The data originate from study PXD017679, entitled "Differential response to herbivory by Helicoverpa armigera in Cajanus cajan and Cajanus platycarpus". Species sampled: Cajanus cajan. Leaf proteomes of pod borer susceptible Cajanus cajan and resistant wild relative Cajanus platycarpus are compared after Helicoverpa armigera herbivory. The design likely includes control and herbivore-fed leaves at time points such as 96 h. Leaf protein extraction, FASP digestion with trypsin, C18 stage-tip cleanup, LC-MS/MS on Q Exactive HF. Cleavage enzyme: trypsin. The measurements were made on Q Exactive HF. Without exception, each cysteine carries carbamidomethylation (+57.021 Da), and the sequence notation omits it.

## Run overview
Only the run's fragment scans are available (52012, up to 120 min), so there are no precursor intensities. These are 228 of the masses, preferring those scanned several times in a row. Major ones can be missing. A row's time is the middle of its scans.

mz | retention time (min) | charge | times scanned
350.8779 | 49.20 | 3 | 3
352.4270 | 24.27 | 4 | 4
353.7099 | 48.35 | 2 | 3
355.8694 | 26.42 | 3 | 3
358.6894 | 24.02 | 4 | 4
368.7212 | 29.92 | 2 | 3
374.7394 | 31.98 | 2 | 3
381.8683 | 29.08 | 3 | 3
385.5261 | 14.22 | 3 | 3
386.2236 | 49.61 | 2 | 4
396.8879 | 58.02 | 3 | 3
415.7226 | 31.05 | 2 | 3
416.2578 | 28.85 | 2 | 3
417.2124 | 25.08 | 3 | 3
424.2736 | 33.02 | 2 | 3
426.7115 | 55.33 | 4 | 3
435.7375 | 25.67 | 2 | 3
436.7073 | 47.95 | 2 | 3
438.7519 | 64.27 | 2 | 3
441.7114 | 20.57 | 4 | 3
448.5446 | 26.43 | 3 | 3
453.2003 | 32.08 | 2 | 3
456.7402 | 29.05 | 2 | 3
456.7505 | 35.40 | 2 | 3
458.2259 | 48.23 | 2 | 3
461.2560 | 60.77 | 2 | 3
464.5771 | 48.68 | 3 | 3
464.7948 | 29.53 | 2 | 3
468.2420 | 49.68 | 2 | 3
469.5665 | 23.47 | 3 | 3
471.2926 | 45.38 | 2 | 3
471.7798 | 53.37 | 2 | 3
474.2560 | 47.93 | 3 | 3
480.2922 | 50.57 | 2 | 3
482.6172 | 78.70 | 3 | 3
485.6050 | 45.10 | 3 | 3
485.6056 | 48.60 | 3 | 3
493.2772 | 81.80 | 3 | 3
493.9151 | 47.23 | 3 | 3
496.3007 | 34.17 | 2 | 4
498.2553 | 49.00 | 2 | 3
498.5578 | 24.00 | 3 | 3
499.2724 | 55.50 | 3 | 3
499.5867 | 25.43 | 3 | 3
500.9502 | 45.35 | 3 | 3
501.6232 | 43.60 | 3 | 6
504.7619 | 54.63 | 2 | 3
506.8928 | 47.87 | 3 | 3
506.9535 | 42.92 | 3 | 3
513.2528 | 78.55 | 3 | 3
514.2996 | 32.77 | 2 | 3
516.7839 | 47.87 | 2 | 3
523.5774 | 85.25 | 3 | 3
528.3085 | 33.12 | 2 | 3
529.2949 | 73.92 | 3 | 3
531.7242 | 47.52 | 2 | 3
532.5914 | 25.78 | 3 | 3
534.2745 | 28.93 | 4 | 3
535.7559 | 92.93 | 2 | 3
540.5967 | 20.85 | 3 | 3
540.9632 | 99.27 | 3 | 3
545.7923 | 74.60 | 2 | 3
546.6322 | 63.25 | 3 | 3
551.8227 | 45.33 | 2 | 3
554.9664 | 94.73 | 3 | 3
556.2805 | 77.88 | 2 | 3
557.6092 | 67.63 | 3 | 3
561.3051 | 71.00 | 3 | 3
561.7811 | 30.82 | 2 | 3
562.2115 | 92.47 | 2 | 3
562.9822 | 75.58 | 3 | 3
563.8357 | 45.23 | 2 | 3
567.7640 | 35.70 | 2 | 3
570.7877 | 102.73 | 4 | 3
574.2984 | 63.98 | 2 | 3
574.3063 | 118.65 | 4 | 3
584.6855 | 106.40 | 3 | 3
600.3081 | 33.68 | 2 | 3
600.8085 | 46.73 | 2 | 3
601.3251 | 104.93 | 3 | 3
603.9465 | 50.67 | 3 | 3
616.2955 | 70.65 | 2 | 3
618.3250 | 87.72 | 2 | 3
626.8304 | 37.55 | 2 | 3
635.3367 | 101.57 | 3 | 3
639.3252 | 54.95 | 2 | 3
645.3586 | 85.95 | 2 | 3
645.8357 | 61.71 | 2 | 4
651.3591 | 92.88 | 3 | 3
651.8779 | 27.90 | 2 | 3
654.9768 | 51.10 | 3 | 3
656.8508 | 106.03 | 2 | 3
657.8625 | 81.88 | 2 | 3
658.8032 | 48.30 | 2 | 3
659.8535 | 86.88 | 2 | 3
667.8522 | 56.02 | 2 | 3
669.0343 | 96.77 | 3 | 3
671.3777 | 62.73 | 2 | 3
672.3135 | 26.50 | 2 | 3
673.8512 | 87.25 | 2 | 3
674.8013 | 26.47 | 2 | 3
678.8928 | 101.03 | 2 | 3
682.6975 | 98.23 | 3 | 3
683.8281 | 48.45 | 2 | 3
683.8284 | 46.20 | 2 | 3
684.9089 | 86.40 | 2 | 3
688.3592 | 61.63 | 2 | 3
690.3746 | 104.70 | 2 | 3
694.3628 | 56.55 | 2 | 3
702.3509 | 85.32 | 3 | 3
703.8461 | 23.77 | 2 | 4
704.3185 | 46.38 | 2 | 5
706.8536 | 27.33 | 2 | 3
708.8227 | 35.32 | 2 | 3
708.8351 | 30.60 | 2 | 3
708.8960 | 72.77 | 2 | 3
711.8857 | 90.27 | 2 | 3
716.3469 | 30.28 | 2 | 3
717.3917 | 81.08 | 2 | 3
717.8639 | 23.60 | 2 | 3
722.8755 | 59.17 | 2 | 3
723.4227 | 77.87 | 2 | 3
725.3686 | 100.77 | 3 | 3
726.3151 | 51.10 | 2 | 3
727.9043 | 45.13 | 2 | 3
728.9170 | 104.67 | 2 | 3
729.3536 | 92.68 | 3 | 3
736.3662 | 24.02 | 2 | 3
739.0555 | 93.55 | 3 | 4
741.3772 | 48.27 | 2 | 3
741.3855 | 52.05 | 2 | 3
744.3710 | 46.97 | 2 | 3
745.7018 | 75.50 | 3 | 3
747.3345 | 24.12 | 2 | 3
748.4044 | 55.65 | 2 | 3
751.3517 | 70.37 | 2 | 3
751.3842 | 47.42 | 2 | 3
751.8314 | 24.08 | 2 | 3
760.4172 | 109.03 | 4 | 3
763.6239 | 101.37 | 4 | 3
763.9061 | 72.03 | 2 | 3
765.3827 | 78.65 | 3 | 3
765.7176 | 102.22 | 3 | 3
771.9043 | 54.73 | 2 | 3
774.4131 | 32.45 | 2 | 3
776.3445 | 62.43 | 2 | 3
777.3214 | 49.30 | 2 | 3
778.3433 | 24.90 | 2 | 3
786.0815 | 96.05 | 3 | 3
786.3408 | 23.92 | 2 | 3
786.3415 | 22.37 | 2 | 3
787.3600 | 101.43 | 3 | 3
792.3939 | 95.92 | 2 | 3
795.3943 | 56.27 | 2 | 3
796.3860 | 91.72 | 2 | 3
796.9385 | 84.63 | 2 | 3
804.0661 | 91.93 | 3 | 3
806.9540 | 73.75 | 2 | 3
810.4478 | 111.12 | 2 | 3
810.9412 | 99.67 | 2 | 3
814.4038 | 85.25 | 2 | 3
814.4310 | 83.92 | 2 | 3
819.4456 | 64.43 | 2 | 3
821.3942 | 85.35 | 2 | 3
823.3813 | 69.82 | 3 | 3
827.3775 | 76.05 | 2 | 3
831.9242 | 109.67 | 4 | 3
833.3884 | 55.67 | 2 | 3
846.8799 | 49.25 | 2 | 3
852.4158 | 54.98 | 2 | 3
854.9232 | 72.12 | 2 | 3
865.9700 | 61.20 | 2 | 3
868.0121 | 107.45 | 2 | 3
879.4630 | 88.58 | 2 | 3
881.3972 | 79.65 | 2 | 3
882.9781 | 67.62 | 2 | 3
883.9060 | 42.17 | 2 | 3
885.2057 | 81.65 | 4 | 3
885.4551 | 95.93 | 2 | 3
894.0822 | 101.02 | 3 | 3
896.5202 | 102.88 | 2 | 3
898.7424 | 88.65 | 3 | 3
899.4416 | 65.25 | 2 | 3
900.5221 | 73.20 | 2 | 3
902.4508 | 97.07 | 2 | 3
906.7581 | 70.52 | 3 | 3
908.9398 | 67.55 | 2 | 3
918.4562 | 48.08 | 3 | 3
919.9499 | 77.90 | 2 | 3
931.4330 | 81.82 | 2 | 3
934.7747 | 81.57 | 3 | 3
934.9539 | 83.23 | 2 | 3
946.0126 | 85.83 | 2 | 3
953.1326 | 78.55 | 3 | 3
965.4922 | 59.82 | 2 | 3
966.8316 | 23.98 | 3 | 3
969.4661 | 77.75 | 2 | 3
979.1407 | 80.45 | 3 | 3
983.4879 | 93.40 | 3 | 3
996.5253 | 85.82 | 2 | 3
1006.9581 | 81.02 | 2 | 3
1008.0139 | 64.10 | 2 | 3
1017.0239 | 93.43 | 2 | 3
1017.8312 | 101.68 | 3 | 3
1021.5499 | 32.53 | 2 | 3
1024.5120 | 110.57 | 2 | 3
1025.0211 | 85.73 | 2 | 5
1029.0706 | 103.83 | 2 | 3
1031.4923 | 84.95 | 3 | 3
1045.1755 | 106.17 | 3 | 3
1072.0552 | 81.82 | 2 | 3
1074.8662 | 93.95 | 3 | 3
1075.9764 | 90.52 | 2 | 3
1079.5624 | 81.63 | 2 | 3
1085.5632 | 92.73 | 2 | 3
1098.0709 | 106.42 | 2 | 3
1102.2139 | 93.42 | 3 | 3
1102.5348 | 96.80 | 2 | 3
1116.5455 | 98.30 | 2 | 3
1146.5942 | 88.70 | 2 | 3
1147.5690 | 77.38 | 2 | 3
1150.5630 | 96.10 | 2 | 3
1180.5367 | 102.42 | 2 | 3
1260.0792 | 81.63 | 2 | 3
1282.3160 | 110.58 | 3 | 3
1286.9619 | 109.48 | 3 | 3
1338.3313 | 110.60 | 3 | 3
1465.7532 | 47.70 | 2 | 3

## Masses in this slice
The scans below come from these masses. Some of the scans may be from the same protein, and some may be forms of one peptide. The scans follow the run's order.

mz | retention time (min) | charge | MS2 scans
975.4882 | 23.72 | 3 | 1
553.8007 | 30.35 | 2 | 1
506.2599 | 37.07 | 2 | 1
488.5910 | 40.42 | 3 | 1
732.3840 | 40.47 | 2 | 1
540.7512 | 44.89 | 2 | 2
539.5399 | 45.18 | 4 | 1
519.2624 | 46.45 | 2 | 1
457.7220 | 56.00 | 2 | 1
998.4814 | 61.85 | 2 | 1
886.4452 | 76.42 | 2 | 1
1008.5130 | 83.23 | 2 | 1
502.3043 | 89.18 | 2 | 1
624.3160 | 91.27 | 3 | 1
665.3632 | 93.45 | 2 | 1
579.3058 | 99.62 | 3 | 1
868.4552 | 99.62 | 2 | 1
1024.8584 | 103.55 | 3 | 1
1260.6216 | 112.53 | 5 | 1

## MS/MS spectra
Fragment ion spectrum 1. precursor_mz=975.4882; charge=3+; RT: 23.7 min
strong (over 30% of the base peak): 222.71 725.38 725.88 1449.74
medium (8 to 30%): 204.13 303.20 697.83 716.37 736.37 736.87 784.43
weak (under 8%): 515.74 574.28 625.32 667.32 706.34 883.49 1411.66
ID: not identified

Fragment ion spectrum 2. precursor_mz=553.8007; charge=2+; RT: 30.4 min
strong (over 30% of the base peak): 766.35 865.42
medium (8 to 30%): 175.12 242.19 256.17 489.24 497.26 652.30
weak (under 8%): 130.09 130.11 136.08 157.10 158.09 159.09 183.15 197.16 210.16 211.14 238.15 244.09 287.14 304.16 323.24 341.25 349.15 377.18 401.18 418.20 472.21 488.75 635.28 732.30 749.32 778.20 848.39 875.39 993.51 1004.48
ID: IKVNYANER [almost certain]
Source protein: RRM domain-containing protein (KK1_002942, A0A151SPF1)
Peaks accounted for:
y1	175.12
y2	304.16
y3	418.20
y4	489.24
y5	652.30
y6	766.35
y7	865.42
y8	993.51
y8++	497.26
b2	242.19
b3	341.25
y1-NH3	158.09
y2-NH3	287.14
y3-NH3	401.18
y4-NH3	472.21
y5-NH3	635.28
y6-NH3	749.32
y7-NH3	848.39
y8-NH3++	488.75
b3-H2O	323.24
int. NE	244.09
int. NYA	349.15
int. VNY	377.18
imm. Y	136.08

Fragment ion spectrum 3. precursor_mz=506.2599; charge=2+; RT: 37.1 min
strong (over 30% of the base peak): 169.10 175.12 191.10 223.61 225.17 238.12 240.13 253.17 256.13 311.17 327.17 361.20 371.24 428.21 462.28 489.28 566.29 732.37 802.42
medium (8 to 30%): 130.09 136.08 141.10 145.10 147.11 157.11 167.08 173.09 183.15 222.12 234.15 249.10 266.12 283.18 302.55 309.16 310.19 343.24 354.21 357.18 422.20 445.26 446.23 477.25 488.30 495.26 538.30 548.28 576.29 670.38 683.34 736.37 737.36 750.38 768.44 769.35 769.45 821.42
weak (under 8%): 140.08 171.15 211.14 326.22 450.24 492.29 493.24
ID: no reliable match

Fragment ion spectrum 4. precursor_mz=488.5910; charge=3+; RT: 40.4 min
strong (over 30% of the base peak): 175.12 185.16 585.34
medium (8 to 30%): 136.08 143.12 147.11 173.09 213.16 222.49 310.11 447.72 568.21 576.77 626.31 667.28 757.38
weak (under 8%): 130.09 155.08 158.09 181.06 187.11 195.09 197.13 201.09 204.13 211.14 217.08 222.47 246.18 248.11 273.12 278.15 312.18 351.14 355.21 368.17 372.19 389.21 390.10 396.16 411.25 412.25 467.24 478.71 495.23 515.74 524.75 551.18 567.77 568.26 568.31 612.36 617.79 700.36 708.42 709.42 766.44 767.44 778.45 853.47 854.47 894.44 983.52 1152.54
ID: VLVSGNHGDPVVDR [almost certain]
Source protein: Gibberellin receptor GID1L2 (KK1_036636, A0A151RHK8)
Peaks accounted for:
y1	175.12
y3	389.21
y5	585.34
y6	700.36
y7	757.38
y8	894.44
y8++	447.72
y11	1152.54
y11++	576.77
y12++	626.31
b2	213.16
y1-NH3	158.09
y2-NH3	273.12
y3-NH3	372.19
y5-NH3	568.31
y10-NH3++	524.75
y11-H2O++	567.77
y11-NH3++	568.26
y12-NH3++	617.79
a2	185.16
int. VS	187.11
int. HG	195.09
int. PV	197.13
int. HGD	310.11
int. SGNH	396.16

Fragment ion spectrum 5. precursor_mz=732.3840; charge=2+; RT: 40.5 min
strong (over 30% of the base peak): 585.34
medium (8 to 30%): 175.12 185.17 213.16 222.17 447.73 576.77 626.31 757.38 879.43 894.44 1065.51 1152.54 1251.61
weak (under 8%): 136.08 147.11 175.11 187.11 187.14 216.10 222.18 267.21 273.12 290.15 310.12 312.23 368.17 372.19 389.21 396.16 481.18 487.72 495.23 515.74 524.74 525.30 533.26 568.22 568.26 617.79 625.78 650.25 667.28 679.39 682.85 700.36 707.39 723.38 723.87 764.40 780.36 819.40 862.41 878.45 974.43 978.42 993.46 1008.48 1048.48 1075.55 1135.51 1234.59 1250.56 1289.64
Same neutral mass as scan 4, at another charge and at about the same time. Shared peaks include scan 4's y5, y6, y7, y8, y8++, y11, y11++ and y12++.
ID: VLVSGNHGDPVVDR [almost certain]
Source protein: Gibberellin receptor GID1L2 (KK1_036636, A0A151RHK8)
Peaks accounted for:
y1	175.12
y2	290.15
y3	389.21
y5	585.34
y6	700.36
y7	757.38
y8	894.44
y8++	447.73
y9	1008.48
y10	1065.51
y10++	533.26
y11	1152.54
y11++	576.77
y12	1251.61
y12++	626.31
y13++	682.85
b2	213.16
b3	312.23
b7	707.39
b8	764.40
b9	879.43
b11	1075.55
b13	1289.64
y2-NH3	273.12
y3-NH3	372.19
y10-NH3	1048.48
y10-NH3++	524.74
y11-NH3	1135.51
y11-NH3++	568.26
y12-NH3	1234.59
y12-NH3++	617.79
b9-NH3	862.41
a2	185.17
a7	679.39
p-H2O++	723.38
p-NH3++	723.87
int. VS	187.11
int. HGD	310.12
int. SGNH	396.16

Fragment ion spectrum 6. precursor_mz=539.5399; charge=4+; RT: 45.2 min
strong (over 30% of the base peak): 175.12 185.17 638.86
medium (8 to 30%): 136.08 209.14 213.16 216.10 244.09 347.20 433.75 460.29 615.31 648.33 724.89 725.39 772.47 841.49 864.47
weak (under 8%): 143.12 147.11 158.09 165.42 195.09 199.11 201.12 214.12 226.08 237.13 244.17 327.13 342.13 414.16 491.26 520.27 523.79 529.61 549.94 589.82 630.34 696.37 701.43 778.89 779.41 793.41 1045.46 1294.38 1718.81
Against scan 5, the neutral mass is about 691.38 Da heavier. Shared peaks include that scan's b2 and y1. Shifted by that mass, divided by the ion's charge: scan 5's y8++ to 793.41 (y14++ here).
ID: VLVSGNHGDPVVDRGHELVR [highly likely]
Source protein: Gibberellin receptor GID1L2 (KK1_036636, A0A151RHK8)
Peaks accounted for:
y1	175.12
y7++	433.75
y8++	491.26
y11++	638.86
y12++	696.37
y13++	724.89
y14++	793.41
y17+++	615.31
y18+++	648.33
b2	213.16
y1-NH3	158.09
y11-NH3++	630.34
a2	185.17
int. HG	195.09
y13++ iso1	725.39

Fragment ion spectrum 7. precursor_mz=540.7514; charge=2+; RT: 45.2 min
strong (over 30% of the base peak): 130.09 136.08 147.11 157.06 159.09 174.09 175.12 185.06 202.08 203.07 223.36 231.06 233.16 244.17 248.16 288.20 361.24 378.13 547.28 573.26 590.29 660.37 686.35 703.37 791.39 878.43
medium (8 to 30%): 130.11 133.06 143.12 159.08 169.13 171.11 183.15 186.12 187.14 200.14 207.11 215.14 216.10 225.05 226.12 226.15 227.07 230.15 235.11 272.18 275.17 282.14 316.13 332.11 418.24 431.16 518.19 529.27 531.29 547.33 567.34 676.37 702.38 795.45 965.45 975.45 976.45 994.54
ID: NSSDEWLTK picked at isotope +1 [more likely than not]; N(+0.98)SSDEWLTK [less likely]
The 1 Da shift has two readings: isotope or deamidation.
Source protein: Gibberellin receptor GID1L2 (KK1_036636, A0A151RHK8)
Fragments explained for the first candidate:
y1	147.11
y2	248.16
y3	361.24
y4	547.33
y5	676.37
y6	791.39
y7	878.43
y8	965.45
b2	202.08
y1-NH3	130.09
y2-H2O	230.15
b2-NH3	185.06
a2	174.09
int. SDE	332.11
int. DEW	431.16
int. SDEW	518.19
imm. W	159.09

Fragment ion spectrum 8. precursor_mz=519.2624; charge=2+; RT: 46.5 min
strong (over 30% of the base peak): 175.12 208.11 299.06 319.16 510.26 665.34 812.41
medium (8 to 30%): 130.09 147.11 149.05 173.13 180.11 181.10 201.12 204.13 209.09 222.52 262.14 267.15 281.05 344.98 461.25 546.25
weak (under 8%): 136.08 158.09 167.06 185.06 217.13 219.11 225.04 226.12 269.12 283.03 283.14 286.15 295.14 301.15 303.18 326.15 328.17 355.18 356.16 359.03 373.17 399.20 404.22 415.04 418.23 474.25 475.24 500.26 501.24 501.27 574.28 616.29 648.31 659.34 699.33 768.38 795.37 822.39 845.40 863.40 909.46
ID: QPFFGGTQR [almost certain]
Source protein: Gibberellin receptor GID1L2 (KK1_036636, A0A151RHK8)
Peaks accounted for:
y1	175.12
y2	303.18
y3	404.22
y4	461.25
y6	665.34
y7	812.41
y8	909.46
b2	226.12
b8	863.40
y1-NH3	158.09
y2-NH3	286.15
y5-H2O	500.26
y5-NH3	501.24
y6-NH3	648.31
y7-NH3	795.37
b2-H2O	208.11
b2-NH3	209.09
b3-H2O	355.18
b3-NH3	356.16
b6-H2O	616.29
b8-H2O	845.40
p-H2O++	510.26
int. FF-CO	267.15
int. FF	295.14

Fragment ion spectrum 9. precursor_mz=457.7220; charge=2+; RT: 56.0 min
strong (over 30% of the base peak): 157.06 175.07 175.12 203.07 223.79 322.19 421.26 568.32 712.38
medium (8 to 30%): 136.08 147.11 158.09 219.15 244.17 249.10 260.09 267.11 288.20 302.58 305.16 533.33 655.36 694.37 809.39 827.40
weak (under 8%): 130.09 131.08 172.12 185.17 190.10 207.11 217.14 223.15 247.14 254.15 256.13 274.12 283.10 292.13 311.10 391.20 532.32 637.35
ID: SDGSFVFR [almost certain]
Source protein: Protein phosphatase (KK1_022954, A0A151T0I1)
Peaks accounted for:
y1	175.12
y2	322.19
y3	421.26
y4	568.32
y5	655.36
y6	712.38
y7	827.40
b2	203.07
b3	260.09
y1-NH3	158.09
y2-NH3	305.16
y5-H2O	637.35
y6-H2O	694.37
y7-H2O	809.39
a2	175.07
int. FV-CO	219.15
int. FV	247.14
int. GSF-H2O	274.12
int. GSF	292.13
int. GSFV	391.20

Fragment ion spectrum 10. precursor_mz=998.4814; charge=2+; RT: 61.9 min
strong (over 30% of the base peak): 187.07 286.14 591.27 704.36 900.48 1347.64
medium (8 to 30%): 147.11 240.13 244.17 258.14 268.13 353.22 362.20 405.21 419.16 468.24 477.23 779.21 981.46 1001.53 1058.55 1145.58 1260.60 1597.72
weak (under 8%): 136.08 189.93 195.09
ID: EGVISYSDSGTPVINDSQK [almost certain]
Source protein: Protein phosphatase (KK1_022954, A0A151T0I1)
Peaks accounted for:
y1	147.11
y3	362.20
y4	477.23
y5	591.27
y6	704.36
y8	900.48
y9	1001.53
y10	1058.55
y11	1145.58
y12	1260.60
y13	1347.64
y15	1597.72
b2	187.07
b3	286.14
b3-H2O	268.13
b5-H2O	468.24
a3	258.14
imm. Y	136.08

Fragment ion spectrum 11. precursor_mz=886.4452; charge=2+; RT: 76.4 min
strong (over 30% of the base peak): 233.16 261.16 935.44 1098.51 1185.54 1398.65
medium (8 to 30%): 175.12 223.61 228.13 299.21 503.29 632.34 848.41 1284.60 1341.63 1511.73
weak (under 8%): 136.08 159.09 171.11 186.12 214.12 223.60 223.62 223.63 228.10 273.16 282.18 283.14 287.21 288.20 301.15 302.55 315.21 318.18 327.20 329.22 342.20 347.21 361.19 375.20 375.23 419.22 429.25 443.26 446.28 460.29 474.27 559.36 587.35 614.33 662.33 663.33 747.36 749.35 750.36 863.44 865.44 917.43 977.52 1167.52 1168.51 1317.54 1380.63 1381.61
ID: LFIGGVSYSTDEQSLR [almost certain]
Source protein: RRM domain-containing protein (KK1_002942, A0A151SPF1)
Peaks accounted for:
y1	175.12
y2	288.20
y3	375.23
y4	503.29
y5	632.34
y6	747.36
y7	848.41
y8	935.44
y9	1098.51
y10	1185.54
y11	1284.60
y12	1341.63
y13	1398.65
y14	1511.73
b2	261.16
b6	587.35
y5-H2O	614.33
y8-H2O	917.43
y10-H2O	1167.52
y10-NH3	1168.51
y13-NH3	1381.61
b13-NH3	1380.63
a2	233.16
a6	559.36
int. IG	171.11
int. GGV	214.12
int. IGG	228.13
int. GGVS	301.15
int. FIG	318.18
int. IGGV	327.20
int. FIGG	375.20
imm. Y	136.08

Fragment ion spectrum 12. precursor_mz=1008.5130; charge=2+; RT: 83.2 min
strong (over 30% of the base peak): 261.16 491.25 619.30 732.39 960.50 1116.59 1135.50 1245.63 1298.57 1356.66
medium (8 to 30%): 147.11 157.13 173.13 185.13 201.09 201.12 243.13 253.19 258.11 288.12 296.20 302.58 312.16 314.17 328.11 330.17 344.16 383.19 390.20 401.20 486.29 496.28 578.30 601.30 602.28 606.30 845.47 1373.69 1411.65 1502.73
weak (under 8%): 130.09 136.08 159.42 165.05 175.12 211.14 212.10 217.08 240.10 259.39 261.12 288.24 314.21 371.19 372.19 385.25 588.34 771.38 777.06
ID: LAESLEQEGVDIIQTEGGK [almost certain]
Source protein: Uncharacterized protein ycf23 (KK1_028626, A0A151S4F8)
Peaks accounted for:
y1	147.11
y3	261.16
y4	390.20
y5	491.25
y6	619.30
y7	732.39
y8	845.47
y9	960.50
y11	1116.59
y12	1245.63
y13	1373.69
y14	1502.73
b2	185.13
b3	314.17
b4	401.20
b7	771.38
y1-NH3	130.09
y4-H2O	372.19
y6-H2O	601.30
y6-NH3	602.28
y13-NH3	1356.66
b4-H2O	383.19
b5-H2O	496.28
a2	157.13
int. SL-CO	173.13
int. AE	201.09
int. SL	201.12
int. ES	217.08
int. EQ-H2O	240.10
int. LE	243.13
int. EQ	258.11
int. AES	288.12
int. ESL-H2O	312.16
int. ESL	330.17
int. LEQ	371.19

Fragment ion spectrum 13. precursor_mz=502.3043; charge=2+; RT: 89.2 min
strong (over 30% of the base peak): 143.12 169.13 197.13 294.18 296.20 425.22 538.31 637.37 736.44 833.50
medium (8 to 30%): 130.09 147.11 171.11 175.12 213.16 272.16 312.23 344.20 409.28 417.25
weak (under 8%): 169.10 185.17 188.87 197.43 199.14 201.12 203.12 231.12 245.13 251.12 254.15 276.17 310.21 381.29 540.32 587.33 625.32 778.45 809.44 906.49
ID: AVPVVLMFK [almost certain]
Source protein: Thioredoxin domain-containing protein (KK1_043448, A0A151QYT2)
Peaks accounted for:
y1	147.11
y2	294.18
y3	425.22
y4	538.31
y5	637.37
y6	736.44
y7	833.50
y7++	417.25
b2	171.11
y1-NH3	130.09
y2-H2O	276.17
a2	143.12
int. VP-CO	169.13
int. VL-CO	185.17
int. VP	197.13
int. VV	199.14
int. VL	213.16
int. LM	245.13
int. VPV	296.20
int. VVL	312.23
int. VLM	344.20
int. PVVL	409.28
int. PVVLM	540.32

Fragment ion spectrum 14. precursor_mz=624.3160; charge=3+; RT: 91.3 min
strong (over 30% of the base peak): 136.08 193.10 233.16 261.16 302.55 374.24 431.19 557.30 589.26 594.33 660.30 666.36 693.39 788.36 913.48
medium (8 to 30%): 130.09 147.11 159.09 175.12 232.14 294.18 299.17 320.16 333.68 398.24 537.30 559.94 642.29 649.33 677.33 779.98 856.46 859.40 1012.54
ID: SPFADAAQAVGYVGYIGGK [almost certain]
Source protein: Protein phosphatase (KK1_022954, A0A151T0I1)
Peaks accounted for:
y1	147.11
y3	261.16
y4	374.24
y5	537.30
y6	594.33
y7	693.39
y8	856.46
y9	913.48
y10	1012.54
b6	589.26
b7	660.30
b8	788.36
b9	859.40
y1-NH3	130.09
b7-H2O	642.29
int. QAV	299.17
int. VGY	320.16
int. PFAD	431.19
imm. Y	136.08

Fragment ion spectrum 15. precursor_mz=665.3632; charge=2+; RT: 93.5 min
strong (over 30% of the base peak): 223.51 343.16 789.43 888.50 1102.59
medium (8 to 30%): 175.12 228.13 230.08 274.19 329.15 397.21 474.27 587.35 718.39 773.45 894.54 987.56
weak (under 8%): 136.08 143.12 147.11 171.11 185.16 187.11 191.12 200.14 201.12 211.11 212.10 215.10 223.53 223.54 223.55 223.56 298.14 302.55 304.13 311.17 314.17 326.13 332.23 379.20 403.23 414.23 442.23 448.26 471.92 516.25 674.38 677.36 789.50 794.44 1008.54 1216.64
ID: LNDVVAMIAEVR [almost certain]
Source protein: Uncharacterized protein ycf23 (KK1_028626, A0A151S4F8)
Peaks accounted for:
y1	175.12
y2	274.19
y3	403.23
y4	474.27
y5	587.35
y6	718.39
y7	789.43
y8	888.50
y9	987.56
y10	1102.59
y11	1216.64
b2	228.13
b3	343.16
b4	442.23
b2-NH3	211.11
b3-NH3	326.13
a2	200.14
a4	414.23
int. VA-CO	143.12
int. VA	171.11
int. DV-CO	187.11
int. DV	215.10
int. ND	230.08
int. DVV	314.17
int. NDV	329.15

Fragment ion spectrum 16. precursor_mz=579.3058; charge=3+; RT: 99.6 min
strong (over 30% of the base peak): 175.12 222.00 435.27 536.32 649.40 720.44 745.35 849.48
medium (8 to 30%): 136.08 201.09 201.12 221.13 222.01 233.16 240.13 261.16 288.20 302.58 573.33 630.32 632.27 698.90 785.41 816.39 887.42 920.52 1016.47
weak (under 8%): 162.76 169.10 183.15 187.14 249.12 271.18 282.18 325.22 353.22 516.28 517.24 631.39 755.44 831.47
ID: LPAAYNDAAEALTFIR [almost certain]
Source protein: Gibberellin receptor GID1L2 (KK1_036636, A0A151RHK8)
Peaks accounted for:
y1	175.12
y2	288.20
y3	435.27
y4	536.32
y5	649.40
y6	720.44
y7	849.48
y8	920.52
b3	282.18
b4	353.22
b5	516.28
b6	630.32
b7	745.35
b8	816.39
b9	887.42
b10	1016.47
y2-NH3	271.18
y5-H2O	631.39
y7-H2O	831.47
a2	183.15
a4	325.22
int. PA	169.10
int. AE	201.09
int. TF-CO	221.13
int. FI-CO	233.16
int. PAA	240.13
int. TF	249.12
int. FI	261.16
int. PAAYN	517.24
int. PAAYND	632.27
imm. Y	136.08

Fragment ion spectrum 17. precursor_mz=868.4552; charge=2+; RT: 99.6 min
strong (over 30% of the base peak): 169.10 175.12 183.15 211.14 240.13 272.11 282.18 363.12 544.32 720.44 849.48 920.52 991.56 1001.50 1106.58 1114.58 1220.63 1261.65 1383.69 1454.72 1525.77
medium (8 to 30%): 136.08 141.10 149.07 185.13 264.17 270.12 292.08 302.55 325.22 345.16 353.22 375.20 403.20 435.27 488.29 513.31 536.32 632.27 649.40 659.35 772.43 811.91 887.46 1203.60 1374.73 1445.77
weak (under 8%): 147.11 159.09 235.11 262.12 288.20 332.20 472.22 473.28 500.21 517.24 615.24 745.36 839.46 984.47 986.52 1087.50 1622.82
Same neutral mass as scan 16, at another charge and at about the same time. The peaks in common include that scan's y1, y2, y3, y4, y5, y6, y7 and y8.
ID: LPAAYNDAAEALTFIR [almost certain]
Source protein: Gibberellin receptor GID1L2 (KK1_036636, A0A151RHK8)
Peaks accounted for:
y1	175.12
y2	288.20
y3	435.27
y4	536.32
y5	649.40
y6	720.44
y7	849.48
y8	920.52
y9	991.56
y10	1106.58
y11	1220.63
y12	1383.69
y13	1454.72
y14	1525.77
y15	1622.82
y15++	811.91
b2	211.14
b3	282.18
b4	353.22
b7	745.36
b11	1087.50
y11-NH3	1203.60
b3-H2O	264.17
a2	183.15
a4	325.22
int. PA-CO	141.10
int. PA	169.10
int. AL	185.13
int. AY	235.11
int. PAA	240.13
int. PAAY	403.20
int. PAAYN	517.24
int. PAAYND	632.27
imm. Y	136.08

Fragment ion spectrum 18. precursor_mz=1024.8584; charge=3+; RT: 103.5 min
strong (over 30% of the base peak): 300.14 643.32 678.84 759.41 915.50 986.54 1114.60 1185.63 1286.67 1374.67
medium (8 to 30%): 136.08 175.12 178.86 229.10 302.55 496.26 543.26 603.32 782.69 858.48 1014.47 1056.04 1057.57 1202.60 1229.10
ID: IPVMCSSGLSAVTAPMAITAGAAGVGVGSAVNR [highly likely]
Source protein: Uncharacterized protein ycf23 (KK1_028626, A0A151S4F8)
Peaks accounted for:
y1	175.12
y6	603.32
y8	759.41
y9	858.48
y10	915.50
y11	986.54
y12	1057.57
y13	1114.60
y14	1185.63
y15	1286.67
b12	1202.60
b14	1374.67
y24-NH3++	1056.04
b10-H2O	1014.47
int. PM	229.10
int. APM	300.14

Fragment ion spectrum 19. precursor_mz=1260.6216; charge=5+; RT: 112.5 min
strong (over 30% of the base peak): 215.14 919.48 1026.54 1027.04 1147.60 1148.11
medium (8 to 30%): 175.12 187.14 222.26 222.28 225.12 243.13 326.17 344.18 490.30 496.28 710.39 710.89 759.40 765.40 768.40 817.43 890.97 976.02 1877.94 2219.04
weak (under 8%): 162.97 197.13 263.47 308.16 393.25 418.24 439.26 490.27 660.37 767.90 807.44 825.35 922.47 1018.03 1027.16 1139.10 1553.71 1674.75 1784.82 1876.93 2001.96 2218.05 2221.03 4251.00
ID: no peptide assigned

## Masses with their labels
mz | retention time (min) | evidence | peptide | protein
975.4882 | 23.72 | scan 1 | unknown | -
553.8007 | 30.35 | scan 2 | IKVNYANER | RRM domain-containing protein (A0A151SPF1)
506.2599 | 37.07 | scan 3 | unknown | -
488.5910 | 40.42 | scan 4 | VLVSGNHGDPVVDR | Gibberellin receptor GID1L2 (A0A151RHK8)
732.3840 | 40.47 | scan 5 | VLVSGNHGDPVVDR | Gibberellin receptor GID1L2 (A0A151RHK8)
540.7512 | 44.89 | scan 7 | NSSDEWLTK picked at isotope +1 (uncertain) | Gibberellin receptor GID1L2 (A0A151RHK8)
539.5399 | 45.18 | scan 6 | VLVSGNHGDPVVDRGHELVR | Gibberellin receptor GID1L2 (A0A151RHK8)
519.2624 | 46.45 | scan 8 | QPFFGGTQR | Gibberellin receptor GID1L2 (A0A151RHK8)
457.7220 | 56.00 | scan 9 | SDGSFVFR | Protein phosphatase (A0A151T0I1)
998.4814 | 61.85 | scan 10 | EGVISYSDSGTPVINDSQK | Protein phosphatase (A0A151T0I1)
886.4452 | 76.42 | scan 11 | LFIGGVSYSTDEQSLR | RRM domain-containing protein (A0A151SPF1)
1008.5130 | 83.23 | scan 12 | LAESLEQEGVDIIQTEGGK | Uncharacterized protein ycf23 (A0A151S4F8)
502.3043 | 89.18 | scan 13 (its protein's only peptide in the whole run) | AVPVVLMFK | Thioredoxin domain-containing protein (A0A151QYT2) (rests on one peptide)
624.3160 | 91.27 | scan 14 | SPFADAAQAVGYVGYIGGK | Protein phosphatase (A0A151T0I1)
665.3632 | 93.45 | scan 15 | LNDVVAMIAEVR | Uncharacterized protein ycf23 (A0A151S4F8)
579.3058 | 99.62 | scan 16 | LPAAYNDAAEALTFIR | Gibberellin receptor GID1L2 (A0A151RHK8)
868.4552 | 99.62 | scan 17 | LPAAYNDAAEALTFIR | Gibberellin receptor GID1L2 (A0A151RHK8)
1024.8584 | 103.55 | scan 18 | IPVMCSSGLSAVTAPMAITAGAAGVGVGSAVNR | Uncharacterized protein ycf23 (A0A151S4F8)
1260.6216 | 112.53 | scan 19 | unknown | -

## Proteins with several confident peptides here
- Scans 2 and 11: 2 peptides of RRM domain-containing protein (KK1_002942, A0A151SPF1). These scans cover residues 44-59 and 113-121 of its 217 residues.
- Scans 4, 5, 6, 7, 8, 16 and 17: 5 peptides of Gibberellin receptor GID1L2 (KK1_036636, A0A151RHK8). These scans cover residues 41-65, 110-118 and 176-195 of its 240 residues.
- Scans 9, 10 and 14: 3 peptides of Protein phosphatase (KK1_022954, A0A151T0I1). These scans cover residues 72-79, 154-172 and 748-766 of its 780 residues.
- Scans 12, 15 and 18: 3 peptides of Uncharacterized protein ycf23 (KK1_028626, A0A151S4F8). These scans cover residues 185-203 and 235-279 of its 302 residues.